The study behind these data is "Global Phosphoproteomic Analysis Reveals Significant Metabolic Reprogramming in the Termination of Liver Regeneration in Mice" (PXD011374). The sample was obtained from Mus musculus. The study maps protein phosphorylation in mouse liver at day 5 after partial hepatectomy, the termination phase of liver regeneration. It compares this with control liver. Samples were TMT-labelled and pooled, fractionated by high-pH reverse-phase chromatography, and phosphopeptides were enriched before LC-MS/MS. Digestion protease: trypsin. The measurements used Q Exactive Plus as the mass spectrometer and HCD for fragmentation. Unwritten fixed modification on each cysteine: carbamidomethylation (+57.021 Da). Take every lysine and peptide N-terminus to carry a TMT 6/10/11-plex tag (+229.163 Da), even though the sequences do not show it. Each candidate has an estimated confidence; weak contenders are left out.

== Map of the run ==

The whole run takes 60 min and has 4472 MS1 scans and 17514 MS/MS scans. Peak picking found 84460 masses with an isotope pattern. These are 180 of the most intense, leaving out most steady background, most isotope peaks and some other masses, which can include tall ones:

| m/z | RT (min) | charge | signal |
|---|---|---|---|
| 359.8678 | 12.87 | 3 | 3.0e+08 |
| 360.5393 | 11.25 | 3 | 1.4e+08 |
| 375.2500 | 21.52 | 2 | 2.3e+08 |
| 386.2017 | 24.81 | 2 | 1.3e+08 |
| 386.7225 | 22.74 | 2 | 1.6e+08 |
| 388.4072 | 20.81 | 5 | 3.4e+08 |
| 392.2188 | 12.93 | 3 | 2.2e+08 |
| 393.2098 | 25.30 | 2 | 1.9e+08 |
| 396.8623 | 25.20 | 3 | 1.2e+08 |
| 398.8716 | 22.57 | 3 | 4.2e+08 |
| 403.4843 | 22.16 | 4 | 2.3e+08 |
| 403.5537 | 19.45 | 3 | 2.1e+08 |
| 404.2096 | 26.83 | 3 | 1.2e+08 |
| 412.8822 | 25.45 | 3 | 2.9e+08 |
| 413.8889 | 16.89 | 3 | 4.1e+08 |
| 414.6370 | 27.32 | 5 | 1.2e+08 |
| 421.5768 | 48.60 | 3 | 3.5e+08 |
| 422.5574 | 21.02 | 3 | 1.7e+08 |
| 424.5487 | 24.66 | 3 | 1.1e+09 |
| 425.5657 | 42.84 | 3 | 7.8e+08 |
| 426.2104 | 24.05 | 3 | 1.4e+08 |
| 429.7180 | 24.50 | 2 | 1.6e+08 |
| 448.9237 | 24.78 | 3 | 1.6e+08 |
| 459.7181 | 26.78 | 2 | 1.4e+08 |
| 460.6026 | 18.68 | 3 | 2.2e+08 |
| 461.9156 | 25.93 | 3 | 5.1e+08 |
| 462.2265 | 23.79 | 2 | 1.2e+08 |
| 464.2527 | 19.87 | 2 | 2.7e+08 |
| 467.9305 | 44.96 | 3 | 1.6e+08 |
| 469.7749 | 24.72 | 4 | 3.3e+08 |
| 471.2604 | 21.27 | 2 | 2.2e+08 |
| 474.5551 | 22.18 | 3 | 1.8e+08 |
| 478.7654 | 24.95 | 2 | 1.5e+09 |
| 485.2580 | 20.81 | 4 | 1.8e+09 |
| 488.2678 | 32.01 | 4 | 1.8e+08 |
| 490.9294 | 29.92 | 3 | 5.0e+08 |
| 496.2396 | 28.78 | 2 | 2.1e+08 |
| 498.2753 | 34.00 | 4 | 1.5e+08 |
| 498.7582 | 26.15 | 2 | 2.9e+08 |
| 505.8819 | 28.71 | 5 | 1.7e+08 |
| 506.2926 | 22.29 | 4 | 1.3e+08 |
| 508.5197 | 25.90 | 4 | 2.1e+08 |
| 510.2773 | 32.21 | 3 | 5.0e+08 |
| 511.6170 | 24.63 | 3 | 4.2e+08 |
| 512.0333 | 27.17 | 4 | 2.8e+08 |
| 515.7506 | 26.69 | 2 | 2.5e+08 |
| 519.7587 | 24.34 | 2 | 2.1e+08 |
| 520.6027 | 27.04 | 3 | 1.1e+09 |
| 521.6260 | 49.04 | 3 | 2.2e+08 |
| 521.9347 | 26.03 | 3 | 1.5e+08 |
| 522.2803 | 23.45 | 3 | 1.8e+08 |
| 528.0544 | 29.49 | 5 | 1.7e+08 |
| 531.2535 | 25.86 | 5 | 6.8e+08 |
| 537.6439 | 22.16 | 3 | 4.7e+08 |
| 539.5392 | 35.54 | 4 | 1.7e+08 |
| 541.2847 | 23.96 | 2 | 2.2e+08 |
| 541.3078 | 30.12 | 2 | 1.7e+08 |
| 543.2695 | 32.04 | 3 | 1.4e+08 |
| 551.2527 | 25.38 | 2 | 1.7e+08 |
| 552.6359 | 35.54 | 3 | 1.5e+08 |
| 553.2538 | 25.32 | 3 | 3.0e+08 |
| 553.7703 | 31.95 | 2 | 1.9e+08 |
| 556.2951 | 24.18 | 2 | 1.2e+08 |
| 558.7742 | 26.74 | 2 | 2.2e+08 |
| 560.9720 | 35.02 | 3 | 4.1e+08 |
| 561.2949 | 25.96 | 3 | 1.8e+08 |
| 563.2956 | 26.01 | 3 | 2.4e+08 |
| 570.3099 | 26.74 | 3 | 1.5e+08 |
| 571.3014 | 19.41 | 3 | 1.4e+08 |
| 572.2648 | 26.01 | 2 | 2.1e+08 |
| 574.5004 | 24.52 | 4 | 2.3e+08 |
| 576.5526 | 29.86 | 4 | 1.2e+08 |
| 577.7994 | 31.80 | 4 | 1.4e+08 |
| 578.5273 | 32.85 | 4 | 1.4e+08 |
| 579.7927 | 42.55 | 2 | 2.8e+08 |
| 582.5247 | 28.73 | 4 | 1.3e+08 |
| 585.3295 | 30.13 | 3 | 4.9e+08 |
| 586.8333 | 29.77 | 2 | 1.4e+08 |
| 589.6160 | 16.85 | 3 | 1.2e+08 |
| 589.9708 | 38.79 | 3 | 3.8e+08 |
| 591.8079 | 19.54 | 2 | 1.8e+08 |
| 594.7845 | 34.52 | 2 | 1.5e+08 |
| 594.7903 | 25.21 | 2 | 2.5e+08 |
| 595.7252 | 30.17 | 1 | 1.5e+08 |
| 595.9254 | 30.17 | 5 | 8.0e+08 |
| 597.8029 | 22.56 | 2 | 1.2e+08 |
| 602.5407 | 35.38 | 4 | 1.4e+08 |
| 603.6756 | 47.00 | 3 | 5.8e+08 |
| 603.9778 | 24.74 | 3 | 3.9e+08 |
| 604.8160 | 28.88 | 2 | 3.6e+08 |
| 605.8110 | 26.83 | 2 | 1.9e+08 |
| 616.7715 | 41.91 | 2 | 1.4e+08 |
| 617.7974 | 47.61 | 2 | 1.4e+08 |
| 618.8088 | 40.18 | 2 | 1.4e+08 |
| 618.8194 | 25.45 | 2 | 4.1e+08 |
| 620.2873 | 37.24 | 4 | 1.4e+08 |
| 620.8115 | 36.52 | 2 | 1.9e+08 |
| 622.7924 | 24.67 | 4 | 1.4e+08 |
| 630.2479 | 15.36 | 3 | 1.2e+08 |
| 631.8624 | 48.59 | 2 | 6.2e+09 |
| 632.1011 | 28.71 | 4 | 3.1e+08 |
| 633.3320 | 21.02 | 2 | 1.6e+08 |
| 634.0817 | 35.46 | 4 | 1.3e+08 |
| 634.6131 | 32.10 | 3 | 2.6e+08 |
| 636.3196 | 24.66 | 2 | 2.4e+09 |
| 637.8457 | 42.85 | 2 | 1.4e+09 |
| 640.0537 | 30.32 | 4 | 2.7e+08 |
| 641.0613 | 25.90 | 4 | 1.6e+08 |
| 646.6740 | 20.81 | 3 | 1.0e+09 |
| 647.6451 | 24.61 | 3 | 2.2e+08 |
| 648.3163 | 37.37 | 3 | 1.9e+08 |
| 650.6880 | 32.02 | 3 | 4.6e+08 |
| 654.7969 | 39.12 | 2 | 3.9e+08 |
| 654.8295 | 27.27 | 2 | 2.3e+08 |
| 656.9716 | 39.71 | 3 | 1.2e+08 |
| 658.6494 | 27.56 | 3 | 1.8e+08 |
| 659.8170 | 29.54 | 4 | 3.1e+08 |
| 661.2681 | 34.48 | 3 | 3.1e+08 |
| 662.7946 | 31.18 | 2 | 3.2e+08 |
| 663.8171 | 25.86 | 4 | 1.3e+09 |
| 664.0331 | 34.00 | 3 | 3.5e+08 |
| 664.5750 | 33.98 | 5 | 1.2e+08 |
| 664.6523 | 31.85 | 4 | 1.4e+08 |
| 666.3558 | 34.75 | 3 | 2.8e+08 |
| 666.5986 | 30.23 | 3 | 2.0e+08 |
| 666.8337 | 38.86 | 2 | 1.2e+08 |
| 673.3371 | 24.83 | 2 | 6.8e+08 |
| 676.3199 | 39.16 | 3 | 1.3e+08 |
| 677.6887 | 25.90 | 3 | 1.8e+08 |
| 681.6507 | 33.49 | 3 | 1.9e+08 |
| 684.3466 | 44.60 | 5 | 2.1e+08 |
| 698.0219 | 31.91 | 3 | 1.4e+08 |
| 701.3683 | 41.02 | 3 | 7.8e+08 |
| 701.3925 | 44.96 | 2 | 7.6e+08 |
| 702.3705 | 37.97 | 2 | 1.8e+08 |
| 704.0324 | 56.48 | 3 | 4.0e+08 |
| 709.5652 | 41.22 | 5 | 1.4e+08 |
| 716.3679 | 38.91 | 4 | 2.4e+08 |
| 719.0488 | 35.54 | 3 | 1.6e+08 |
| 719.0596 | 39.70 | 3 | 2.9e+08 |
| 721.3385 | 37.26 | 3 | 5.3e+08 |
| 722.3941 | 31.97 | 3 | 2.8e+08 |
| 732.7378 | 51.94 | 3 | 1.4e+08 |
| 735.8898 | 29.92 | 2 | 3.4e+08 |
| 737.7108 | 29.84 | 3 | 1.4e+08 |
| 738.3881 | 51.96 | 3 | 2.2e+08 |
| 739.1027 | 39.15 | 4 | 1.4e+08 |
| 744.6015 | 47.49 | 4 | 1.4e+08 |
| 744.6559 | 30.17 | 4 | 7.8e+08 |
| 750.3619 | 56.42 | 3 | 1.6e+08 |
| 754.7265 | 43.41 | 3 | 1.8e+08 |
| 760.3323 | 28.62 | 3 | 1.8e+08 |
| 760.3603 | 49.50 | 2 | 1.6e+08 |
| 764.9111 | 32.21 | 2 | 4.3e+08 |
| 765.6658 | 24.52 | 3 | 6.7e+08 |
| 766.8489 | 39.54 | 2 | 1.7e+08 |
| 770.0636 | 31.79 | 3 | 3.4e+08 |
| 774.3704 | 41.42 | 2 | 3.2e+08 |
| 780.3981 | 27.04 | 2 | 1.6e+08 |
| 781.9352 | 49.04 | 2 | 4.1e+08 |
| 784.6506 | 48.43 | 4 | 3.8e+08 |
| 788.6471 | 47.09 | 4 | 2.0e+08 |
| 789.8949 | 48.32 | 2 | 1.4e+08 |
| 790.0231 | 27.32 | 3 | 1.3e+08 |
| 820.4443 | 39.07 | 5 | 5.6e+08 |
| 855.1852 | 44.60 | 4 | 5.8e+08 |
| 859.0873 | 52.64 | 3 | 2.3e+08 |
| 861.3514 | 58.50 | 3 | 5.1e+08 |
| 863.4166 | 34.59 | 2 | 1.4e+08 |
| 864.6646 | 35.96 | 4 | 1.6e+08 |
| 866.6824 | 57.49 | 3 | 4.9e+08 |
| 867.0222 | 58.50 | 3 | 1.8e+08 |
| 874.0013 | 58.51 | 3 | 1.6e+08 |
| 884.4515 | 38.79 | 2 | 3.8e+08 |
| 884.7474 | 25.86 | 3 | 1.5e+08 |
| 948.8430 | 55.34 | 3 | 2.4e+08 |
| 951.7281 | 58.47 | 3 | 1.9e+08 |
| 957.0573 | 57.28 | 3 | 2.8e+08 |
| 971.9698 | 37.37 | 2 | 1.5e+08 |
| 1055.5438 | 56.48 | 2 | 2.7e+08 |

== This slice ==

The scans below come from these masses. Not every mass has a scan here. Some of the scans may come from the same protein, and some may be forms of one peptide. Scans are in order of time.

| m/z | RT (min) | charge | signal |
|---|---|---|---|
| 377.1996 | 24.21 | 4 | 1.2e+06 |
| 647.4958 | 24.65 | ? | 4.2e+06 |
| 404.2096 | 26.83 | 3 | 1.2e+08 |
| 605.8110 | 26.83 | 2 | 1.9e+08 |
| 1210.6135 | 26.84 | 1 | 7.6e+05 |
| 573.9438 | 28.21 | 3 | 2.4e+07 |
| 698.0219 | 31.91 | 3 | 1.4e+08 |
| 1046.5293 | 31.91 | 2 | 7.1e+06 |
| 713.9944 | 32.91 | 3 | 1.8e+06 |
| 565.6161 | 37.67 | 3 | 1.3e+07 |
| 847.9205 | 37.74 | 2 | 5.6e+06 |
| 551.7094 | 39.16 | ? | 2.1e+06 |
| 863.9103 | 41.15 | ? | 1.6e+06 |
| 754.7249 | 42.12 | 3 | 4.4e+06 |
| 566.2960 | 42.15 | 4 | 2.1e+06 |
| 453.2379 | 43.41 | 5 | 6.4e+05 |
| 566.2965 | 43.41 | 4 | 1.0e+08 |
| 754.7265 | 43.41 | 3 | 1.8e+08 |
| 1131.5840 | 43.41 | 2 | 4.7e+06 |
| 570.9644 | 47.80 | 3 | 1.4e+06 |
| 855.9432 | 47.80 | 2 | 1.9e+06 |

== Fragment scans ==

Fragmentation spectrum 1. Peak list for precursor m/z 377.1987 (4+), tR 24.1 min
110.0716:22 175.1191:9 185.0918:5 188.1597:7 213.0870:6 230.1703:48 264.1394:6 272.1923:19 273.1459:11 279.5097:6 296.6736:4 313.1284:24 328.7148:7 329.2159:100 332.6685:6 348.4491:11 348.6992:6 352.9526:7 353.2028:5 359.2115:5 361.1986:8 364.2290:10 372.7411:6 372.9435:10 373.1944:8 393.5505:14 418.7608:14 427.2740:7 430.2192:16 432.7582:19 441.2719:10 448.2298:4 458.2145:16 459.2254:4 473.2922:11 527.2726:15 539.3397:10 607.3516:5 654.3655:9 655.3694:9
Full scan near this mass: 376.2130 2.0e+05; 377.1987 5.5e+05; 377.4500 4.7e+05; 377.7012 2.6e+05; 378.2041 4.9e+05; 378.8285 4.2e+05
Fragment annotation: 230.1703 cleaved tag, 313.1284 y4^2, 432.7582 b3-17^2, 430.2192 y3-98, 527.2726 y4-98, 441.2719 b3^2, 372.9435 parent-17^4, 175.1191 y1, 373.1944 parent-17^4 M+1, 361.1986 y2, 264.1394 y4-98^2
Proposed peptide: T(+79.97)KIPS(+79.97)WR - toss-up, 40%

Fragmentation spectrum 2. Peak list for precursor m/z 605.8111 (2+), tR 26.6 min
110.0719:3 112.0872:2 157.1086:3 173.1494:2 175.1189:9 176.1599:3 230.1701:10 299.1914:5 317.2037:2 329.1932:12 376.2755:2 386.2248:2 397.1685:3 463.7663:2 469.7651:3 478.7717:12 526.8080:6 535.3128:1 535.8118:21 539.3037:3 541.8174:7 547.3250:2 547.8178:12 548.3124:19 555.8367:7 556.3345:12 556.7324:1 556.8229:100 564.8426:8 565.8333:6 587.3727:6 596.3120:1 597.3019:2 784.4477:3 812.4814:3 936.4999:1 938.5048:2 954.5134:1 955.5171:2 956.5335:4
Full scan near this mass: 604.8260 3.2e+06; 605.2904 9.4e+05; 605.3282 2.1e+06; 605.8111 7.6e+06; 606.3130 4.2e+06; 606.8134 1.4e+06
Fragment annotation: 556.8229 parent-98^2, 329.1932 y3, 230.1701 cleaved tag, 175.1189 y1, 784.4477 b5-98, 397.1685 b1, 469.7651 b7-98^2, 157.1086 y1-18, 112.0872 imm R-17, 597.3019 parent-17^2, 386.2248 b2-98
Proposed peptide: S(+79.97)SLREPGR - likely, 75%; else SS(+79.97)LREPGR - long shot, 25%
The peaks do not settle the modification site.

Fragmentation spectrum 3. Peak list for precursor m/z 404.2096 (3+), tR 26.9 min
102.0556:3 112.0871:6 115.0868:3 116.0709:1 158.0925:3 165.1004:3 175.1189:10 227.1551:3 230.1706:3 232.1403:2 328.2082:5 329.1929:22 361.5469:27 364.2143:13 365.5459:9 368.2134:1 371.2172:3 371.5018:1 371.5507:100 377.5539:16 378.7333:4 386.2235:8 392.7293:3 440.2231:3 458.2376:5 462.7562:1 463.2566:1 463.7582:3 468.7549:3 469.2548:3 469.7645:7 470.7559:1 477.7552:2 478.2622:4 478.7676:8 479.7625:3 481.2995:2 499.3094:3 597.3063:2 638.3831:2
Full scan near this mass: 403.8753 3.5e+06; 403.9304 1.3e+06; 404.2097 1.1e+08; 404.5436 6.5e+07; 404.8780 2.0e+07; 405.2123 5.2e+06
Fragment annotation: 371.5507 parent-98^3, 329.1929 y3, 364.2143 y6^2, 175.1189 y1, 386.2235 b2-98, 469.7645 b7-98^2, 112.0871 imm R-17, 328.2082 b4-98^2, 458.2376 y4, 392.7293 b5-98^2, 440.2231 y4-18, 102.0556 imm E, 165.1004 y3^2, 158.0925 y1-17, 230.1706 cleaved tag, 499.3094 b3-98, 232.1403 y2, 597.3063 y5-17
Proposed peptide: SS(+79.97)LREPGR - toss-up, 60%; else S(+79.97)SLREPGR - long shot, 35%
The peaks do not settle the modification site.

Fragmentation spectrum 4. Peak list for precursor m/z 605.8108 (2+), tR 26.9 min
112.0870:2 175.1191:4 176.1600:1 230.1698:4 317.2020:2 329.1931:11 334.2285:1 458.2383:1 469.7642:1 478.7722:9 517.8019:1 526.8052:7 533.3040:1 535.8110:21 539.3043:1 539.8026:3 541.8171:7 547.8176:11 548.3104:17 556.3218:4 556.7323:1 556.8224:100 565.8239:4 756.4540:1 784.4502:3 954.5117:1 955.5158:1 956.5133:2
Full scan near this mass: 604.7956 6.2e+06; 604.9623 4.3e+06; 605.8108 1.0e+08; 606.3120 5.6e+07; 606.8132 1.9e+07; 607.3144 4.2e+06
Fragment annotation: 556.8224 parent-98^2, 329.1931 y3, 230.1698 cleaved tag, 175.1191 y1, 784.4502 b5-98, 112.0870 imm R-17, 317.2020 b1, 469.7642 b7-98^2, 458.2383 y4
Proposed peptide: SS(+79.97)LREPGR - very likely, 95%; else S(+79.97)SLREPGR - long shot, 5%
The peaks do not settle the modification site.

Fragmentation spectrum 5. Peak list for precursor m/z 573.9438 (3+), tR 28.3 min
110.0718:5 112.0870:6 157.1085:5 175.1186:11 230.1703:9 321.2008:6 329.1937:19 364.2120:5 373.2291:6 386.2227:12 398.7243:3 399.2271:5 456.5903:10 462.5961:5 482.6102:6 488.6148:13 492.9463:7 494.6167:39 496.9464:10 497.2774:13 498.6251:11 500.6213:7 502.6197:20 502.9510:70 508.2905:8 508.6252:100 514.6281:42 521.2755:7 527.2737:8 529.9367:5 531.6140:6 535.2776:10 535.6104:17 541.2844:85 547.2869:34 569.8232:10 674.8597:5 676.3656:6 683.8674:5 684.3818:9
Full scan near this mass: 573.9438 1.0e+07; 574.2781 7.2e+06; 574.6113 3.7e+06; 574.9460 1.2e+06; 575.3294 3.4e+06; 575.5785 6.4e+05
Fragment annotation: 541.2844 parent-98^3, 329.1937 y3, 386.2227 b2-98, 175.1186 y1, 569.8232 y10-98^2, 230.1703 cleaved tag, 112.0870 imm R-17, 321.2008 b4-98^2, 157.1085 y1-18, 364.2120 y6^2, 398.7243 y7-98^2
Proposed peptide: SS(+79.97)VRSS(+79.97)LREPGR - toss-up, 40%; else S(+79.97)SVRSS(+79.97)LREPGR - long shot, 20%; else SS(+79.97)VRS(+79.97)SLREPGR - long shot, 20%; else S(+79.97)SVRS(+79.97)SLREPGR - long shot, 10%
The peaks do not settle the modification site.

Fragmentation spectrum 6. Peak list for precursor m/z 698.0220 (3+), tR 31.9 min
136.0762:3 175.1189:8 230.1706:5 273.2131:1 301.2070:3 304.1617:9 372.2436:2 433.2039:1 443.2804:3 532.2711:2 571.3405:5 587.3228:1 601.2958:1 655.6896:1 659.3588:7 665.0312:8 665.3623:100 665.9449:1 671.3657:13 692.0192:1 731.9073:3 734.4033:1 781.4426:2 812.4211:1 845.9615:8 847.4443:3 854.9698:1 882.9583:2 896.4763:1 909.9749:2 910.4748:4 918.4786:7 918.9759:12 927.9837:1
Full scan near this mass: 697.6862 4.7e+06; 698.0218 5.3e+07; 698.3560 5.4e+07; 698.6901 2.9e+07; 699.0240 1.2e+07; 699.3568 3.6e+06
Fragment annotation: 665.3623 parent-98^3, 304.1617 y2, 845.9615 b12-98^2, 175.1189 y1, 230.1706 cleaved tag, 571.3405 b4, 910.4748 b13-98^2, 731.9073 b10-98^2, 301.2070 b1, 136.0762 imm Y, 443.2804 b3, 847.4443 y13-98^2, 372.2436 b2, 532.2711 y4, 781.4426 b11-98^2, 734.4033 b5, 433.2039 y3, 601.2958 y5-98, 273.2131 a1, 587.3228 y8-98^2, 692.0192 parent-18^3
Proposed peptide: AAAQYSSQKS(+79.97)VEER - likely, 75%; else AAAQYSS(+79.97)QKSVEER - long shot, 20%
The peaks do not settle the modification site.

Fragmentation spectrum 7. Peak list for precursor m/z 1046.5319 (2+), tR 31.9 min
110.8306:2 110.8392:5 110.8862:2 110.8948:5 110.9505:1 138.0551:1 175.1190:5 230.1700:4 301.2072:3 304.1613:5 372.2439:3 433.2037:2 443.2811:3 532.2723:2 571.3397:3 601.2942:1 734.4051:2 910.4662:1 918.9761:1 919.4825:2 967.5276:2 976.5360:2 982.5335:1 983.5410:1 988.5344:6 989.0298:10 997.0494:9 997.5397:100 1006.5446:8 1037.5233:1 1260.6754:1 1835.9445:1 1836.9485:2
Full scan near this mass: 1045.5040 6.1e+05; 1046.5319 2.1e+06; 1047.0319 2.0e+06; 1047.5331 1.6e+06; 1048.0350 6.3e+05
Fragment annotation: 997.5397 parent-98^2, 304.1613 y2, 175.1190 y1, 230.1700 cleaved tag, 571.3397 b4, 372.2439 b2, 301.2072 b1, 443.2811 b3, 532.2723 y4, 734.4051 b5, 433.2037 y3, 1037.5233 parent-18^2, 601.2942 y5-98, 1260.6754 y9-98
Proposed peptide: AAAQYSSQKS(+79.97)VEER - likely, 75%; else AAAQYS(+79.97)SQKSVEER - long shot, 15%; else AAAQYSS(+79.97)QKSVEER - long shot, 10%
The peaks do not settle the modification site.

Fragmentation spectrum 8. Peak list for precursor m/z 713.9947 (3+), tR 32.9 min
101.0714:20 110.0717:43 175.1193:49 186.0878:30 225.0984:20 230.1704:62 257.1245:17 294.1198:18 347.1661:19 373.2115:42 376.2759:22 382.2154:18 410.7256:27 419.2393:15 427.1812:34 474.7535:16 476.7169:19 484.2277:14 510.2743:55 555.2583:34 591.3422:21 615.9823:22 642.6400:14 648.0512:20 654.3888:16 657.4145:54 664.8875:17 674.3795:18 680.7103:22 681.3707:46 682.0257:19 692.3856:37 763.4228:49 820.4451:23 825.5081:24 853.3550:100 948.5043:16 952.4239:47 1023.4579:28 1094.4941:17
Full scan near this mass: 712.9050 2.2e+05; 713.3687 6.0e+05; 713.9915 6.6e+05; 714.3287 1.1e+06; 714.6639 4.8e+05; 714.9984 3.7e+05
Fragment annotation: 853.3550 y9-98, 230.1704 cleaved tag, 763.4228 b5, 175.1193 y1, 952.4239 y10-98, 110.0717 imm H, 692.3856 b4, 427.1812 y9-98^2, 186.0878 internal-GQ, 1023.4579 y11-98, 820.4451 b6, 591.3422 b3, 101.0714 imm Q, 476.7169 y10-98^2, 347.1661 y3, 674.3795 b4-18, 257.1245 internal-AGQ, 1094.4941 y12-98, 948.5043 b7, 484.2277 y4
Proposed peptide: M(+15.99)LTTAGQAAVGS(+79.97)GDAHGDR - near certain, 99%

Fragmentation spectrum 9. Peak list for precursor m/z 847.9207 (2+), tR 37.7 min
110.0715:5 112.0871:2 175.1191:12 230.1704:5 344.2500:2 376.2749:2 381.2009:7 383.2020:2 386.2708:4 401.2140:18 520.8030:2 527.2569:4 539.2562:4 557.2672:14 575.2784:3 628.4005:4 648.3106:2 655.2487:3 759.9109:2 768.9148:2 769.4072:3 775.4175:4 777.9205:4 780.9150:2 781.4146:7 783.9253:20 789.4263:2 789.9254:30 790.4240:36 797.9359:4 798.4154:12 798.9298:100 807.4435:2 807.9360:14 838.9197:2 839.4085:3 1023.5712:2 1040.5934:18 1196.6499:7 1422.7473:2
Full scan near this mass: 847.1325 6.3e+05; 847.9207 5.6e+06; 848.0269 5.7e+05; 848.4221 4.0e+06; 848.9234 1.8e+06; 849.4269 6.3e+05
Fragment annotation: 798.9298 parent-98^2, 1040.5934 b7, 401.2140 y3, 557.2672 y5-98, 175.1191 y1, 1196.6499 b9-98, 230.1704 cleaved tag, 386.2708 b1, 628.4005 b3, 655.2487 y5, 839.4085 parent-17^2, 383.2020 y3-18, 1422.7473 b11-98, 1023.5712 b7-17, 838.9197 parent-18^2, 112.0871 imm R-17, 520.8030 b7^2
Proposed peptide: RLEISPDSS(+79.97)PER - very likely, 85%

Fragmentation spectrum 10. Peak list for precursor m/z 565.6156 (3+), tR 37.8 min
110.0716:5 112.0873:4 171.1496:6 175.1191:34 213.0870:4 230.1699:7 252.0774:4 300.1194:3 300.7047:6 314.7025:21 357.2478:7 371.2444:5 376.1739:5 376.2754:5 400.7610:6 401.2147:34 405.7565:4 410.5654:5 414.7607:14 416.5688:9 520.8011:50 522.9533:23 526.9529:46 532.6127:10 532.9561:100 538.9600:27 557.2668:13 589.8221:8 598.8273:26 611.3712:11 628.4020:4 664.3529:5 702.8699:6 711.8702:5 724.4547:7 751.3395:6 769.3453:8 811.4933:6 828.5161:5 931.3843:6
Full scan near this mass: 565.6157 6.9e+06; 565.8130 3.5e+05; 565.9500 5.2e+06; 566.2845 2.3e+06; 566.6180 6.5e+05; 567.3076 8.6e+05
The same neutral mass as scan 9, in a different charge state and at about the same time. Recurring here: scan 9's b3, b7^2, y1 and y3.
Fragment annotation: 532.9561 parent-98^3, 520.8011 b7^2, 175.1191 y1, 401.2147 y3, 598.8273 b9-98^2, 314.7025 b3^2, 414.7607 b5^2, 557.2668 y5-98, 611.3712 b3-17, 769.3453 y7-98, 230.1699 cleaved tag, 724.4547 b4-17, 811.4933 b5-17, 828.5161 b5, 371.2444 b4^2, 711.8702 b11-98^2, 213.0870 internal-PD, 112.0873 imm R-17, 628.4020 b3, 405.7565 b5-18^2, 300.1194 internal-SPD
Proposed peptide: RLEISPDSS(+79.97)PER - very likely, 90%; else RLEISPDS(+79.97)SPER - long shot, 10%
The peaks do not settle the modification site.

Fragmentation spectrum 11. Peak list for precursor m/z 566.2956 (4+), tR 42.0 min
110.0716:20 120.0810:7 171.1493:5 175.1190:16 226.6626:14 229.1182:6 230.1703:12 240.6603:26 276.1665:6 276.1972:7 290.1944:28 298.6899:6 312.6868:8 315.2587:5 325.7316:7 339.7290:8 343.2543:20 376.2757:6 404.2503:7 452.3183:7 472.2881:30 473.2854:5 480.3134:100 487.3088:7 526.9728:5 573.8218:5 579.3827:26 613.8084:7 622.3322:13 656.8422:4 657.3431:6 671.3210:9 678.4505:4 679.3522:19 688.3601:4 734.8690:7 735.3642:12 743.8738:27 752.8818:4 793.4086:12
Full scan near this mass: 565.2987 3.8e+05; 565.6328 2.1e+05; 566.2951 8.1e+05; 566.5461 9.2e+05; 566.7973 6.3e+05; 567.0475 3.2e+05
Fragment annotation: 480.3134 b2, 472.2881 y4, 290.1944 b3^2, 743.8738 y13-98^2, 579.3827 b3, 240.6603 b2^2, 343.2543 b1, 110.0716 imm H, 679.3522 y12-98^2, 175.1190 y1, 622.3322 y11-98^2, 230.1703 cleaved tag, 793.4086 y14-98^2, 671.3210 y11^2, 339.7290 b4^2, 613.8084 y10^2, 452.3183 a2, 404.2503 b5^2, 120.0810 imm F, 229.1182 internal-VE, 276.1665 y2, 315.2587 a1, 678.4505 b4
Proposed peptide: LHVVENDFVGRQS(+79.97)PVTR - near certain, 99%

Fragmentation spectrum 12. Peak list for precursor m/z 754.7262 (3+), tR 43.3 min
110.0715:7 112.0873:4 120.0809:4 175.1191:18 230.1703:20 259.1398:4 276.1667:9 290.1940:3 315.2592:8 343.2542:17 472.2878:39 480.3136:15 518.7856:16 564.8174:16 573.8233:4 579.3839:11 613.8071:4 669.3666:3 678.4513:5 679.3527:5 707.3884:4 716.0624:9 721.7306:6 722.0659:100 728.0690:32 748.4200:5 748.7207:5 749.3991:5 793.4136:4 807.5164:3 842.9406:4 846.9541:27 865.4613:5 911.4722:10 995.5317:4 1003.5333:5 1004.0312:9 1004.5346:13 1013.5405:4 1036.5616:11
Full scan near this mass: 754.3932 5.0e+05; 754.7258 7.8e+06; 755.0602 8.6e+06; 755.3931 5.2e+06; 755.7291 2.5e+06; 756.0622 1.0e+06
Same neutral mass as scan 11, at another charge. The peaks in common include that scan's b2, b3, b3^2, b4, y1, y2, y4 and y10^2.
Fragment annotation: 722.0659 parent-98^3, 472.2878 y4, 846.9541 b13-98^2, 230.1703 cleaved tag, 175.1191 y1, 343.2542 b1, 564.8174 y10-98^2, 518.7856 b7^2, 480.3136 b2, 579.3839 b3, 1036.5616 b7, 911.4722 y16-98^2, 276.1667 y2, 315.2592 a1, 110.0715 imm H, 678.4513 b4, 748.4200 b11^2, 748.7207 parent-18^3, 679.3527 y12-98^2, 995.5317 b16-98^2, 842.9406 y15-98^2, 120.0809 imm F, 613.8071 y10^2, 112.0873 imm R-17, 259.1398 y2-17, 793.4136 y14-98^2, 290.1940 b3^2, 669.3666 y6-98
Proposed peptide: LHVVENDFVGRQS(+79.97)PVTR - near certain, 99%

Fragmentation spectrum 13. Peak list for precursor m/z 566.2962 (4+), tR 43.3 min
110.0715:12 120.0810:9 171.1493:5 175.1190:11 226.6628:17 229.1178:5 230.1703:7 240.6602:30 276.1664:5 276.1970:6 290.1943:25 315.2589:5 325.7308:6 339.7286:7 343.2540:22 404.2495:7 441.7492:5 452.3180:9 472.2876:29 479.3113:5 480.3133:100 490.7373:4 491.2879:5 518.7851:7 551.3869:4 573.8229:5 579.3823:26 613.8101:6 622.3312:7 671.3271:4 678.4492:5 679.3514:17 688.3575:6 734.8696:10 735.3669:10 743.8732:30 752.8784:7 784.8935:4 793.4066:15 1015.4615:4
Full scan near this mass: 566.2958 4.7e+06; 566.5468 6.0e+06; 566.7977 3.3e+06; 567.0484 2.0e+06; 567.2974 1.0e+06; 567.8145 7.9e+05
The same neutral mass as scan 12, at another charge and at about the same time. The peaks in common include that scan's b3, b3^2, b4, b7^2, y1, y2, y4 and y10^2.
Fragment annotation: 480.3133 b2, 743.8732 y13-98^2, 240.6602 b2^2, 472.2876 y4, 579.3823 b3, 290.1943 b3^2, 343.2540 b1, 679.3514 y12-98^2, 793.4066 y14-98^2, 110.0715 imm H, 175.1190 y1, 452.3180 a2, 120.0810 imm F, 404.2495 b5^2, 339.7286 b4^2, 622.3312 y11-98^2, 518.7851 b7^2, 230.1703 cleaved tag, 613.8101 y10^2, 276.1664 y2, 491.2879 y9-98^2, 441.7492 y8-98^2, 315.2589 a1, 678.4492 b4, 229.1178 internal-VE, 490.7373 y8^2, 551.3869 a3
Proposed peptide: LHVVENDFVGRQS(+79.97)PVTR - near certain, 99%

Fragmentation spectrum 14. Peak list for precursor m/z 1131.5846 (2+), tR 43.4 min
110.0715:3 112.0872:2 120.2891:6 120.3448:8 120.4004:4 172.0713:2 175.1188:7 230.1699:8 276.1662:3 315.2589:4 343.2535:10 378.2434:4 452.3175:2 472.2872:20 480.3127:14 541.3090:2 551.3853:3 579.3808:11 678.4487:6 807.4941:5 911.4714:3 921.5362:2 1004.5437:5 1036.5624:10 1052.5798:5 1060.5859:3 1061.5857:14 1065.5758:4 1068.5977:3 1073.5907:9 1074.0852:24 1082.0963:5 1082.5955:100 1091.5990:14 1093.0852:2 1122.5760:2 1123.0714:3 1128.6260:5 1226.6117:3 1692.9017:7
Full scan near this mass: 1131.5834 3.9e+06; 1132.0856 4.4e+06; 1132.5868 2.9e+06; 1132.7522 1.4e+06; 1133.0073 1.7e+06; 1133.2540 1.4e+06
The same neutral mass as scan 13, at another charge and at about the same time. Shared peaks include scan 13's b1, b2, b3, b4, y1, y2 and y4.
Fragment annotation: 1082.5955 parent-98^2, 472.2872 y4, 480.3127 b2, 579.3808 b3, 1036.5624 b7, 343.2535 b1, 230.1699 cleaved tag, 175.1188 y1, 1692.9017 b13-98, 678.4487 b4, 1128.6260 y10-98, 807.4941 b5, 315.2589 a1, 1123.0714 parent-17^2, 1226.6117 y10, 911.4714 y16-98^2, 276.1662 y2, 110.0715 imm H, 551.3853 a3, 452.3175 a2, 1122.5760 parent-18^2, 541.3090 y5-98, 921.5362 b6, 112.0872 imm R-17
Proposed peptide: LHVVENDFVGRQS(+79.97)PVTR - near certain, 99%

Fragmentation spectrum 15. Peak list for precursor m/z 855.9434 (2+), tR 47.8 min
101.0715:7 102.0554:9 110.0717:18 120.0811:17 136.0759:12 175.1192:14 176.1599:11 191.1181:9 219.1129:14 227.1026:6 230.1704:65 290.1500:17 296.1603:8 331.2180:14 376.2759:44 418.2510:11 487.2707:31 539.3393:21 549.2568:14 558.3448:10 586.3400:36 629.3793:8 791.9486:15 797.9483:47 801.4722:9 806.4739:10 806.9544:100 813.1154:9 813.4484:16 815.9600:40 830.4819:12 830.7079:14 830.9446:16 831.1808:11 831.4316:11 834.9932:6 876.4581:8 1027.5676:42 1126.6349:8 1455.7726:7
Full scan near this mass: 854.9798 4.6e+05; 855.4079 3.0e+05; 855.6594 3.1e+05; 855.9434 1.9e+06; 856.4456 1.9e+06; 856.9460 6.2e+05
Fragment annotation: 806.9544 parent-98^2, 230.1704 cleaved tag, 376.2759 y1, 1027.5676 y6, 586.3400 b4-98, 487.2707 b3-98, 539.3393 y2, 331.2180 b1, 136.0759 imm Y, 418.2510 b2, 801.4722 y4, 102.0554 imm E, 1126.6349 y7, 227.1026 internal-PE
Proposed peptide: TSS(+79.97)VPEYVYK - near certain, 98%

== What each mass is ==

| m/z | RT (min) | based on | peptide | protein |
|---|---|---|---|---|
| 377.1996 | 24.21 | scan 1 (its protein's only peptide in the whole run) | T(+79.97)KIPS(+79.97)WR (only a guess) | Pot1b, if the peptide is right (rests on one peptide) |
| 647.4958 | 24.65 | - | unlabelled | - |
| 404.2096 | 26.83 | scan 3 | SS(+79.97)LREPGR (site uncertain) | Pkp2 |
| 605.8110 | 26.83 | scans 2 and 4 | SS(+79.97)LREPGR (site uncertain) | Pkp2 |
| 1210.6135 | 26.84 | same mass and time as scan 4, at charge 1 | SS(+79.97)LREPGR (site uncertain) | Pkp2 |
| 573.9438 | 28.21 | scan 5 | SS(+79.97)VRSS(+79.97)LREPGR (site uncertain) | Pkp2 |
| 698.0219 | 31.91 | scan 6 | AAAQYSSQKS(+79.97)VEER (site uncertain) | Pkp2 |
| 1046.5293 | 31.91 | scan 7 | AAAQYSSQKS(+79.97)VEER (site uncertain) | Pkp2 |
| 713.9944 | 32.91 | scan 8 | M(+15.99)LTTAGQAAVGS(+79.97)GDAHGDR | Pkp2 |
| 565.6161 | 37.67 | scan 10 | RLEISPDSS(+79.97)PER (site uncertain) | Pkp2 |
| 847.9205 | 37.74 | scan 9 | RLEISPDSS(+79.97)PER | Pkp2 |
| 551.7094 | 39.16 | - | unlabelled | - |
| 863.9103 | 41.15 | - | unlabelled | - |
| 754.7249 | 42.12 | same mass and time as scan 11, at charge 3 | LHVVENDFVGRQS(+79.97)PVTR | Pkp2 |
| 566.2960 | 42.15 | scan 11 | LHVVENDFVGRQS(+79.97)PVTR | Pkp2 |
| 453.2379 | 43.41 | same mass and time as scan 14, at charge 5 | LHVVENDFVGRQS(+79.97)PVTR | Pkp2 |
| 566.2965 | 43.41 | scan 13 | LHVVENDFVGRQS(+79.97)PVTR | Pkp2 |
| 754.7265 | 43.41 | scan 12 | LHVVENDFVGRQS(+79.97)PVTR | Pkp2 |
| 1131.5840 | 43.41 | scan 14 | LHVVENDFVGRQS(+79.97)PVTR | Pkp2 |
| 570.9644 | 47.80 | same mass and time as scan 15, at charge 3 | TSS(+79.97)VPEYVYK | Pkp2 |
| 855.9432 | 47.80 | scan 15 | TSS(+79.97)VPEYVYK | Pkp2 |

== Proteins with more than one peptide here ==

- Scans 2, 3, 4, 5, 6, 7, 8, 9, 10, 11, 12, 13, 14 and 15: 7 peptides of Plakophilin-2 (Pkp2, Q9CQ73). These scans cover residues 80-106, 126-139, 147-158 and 264-294 of its 795 residues.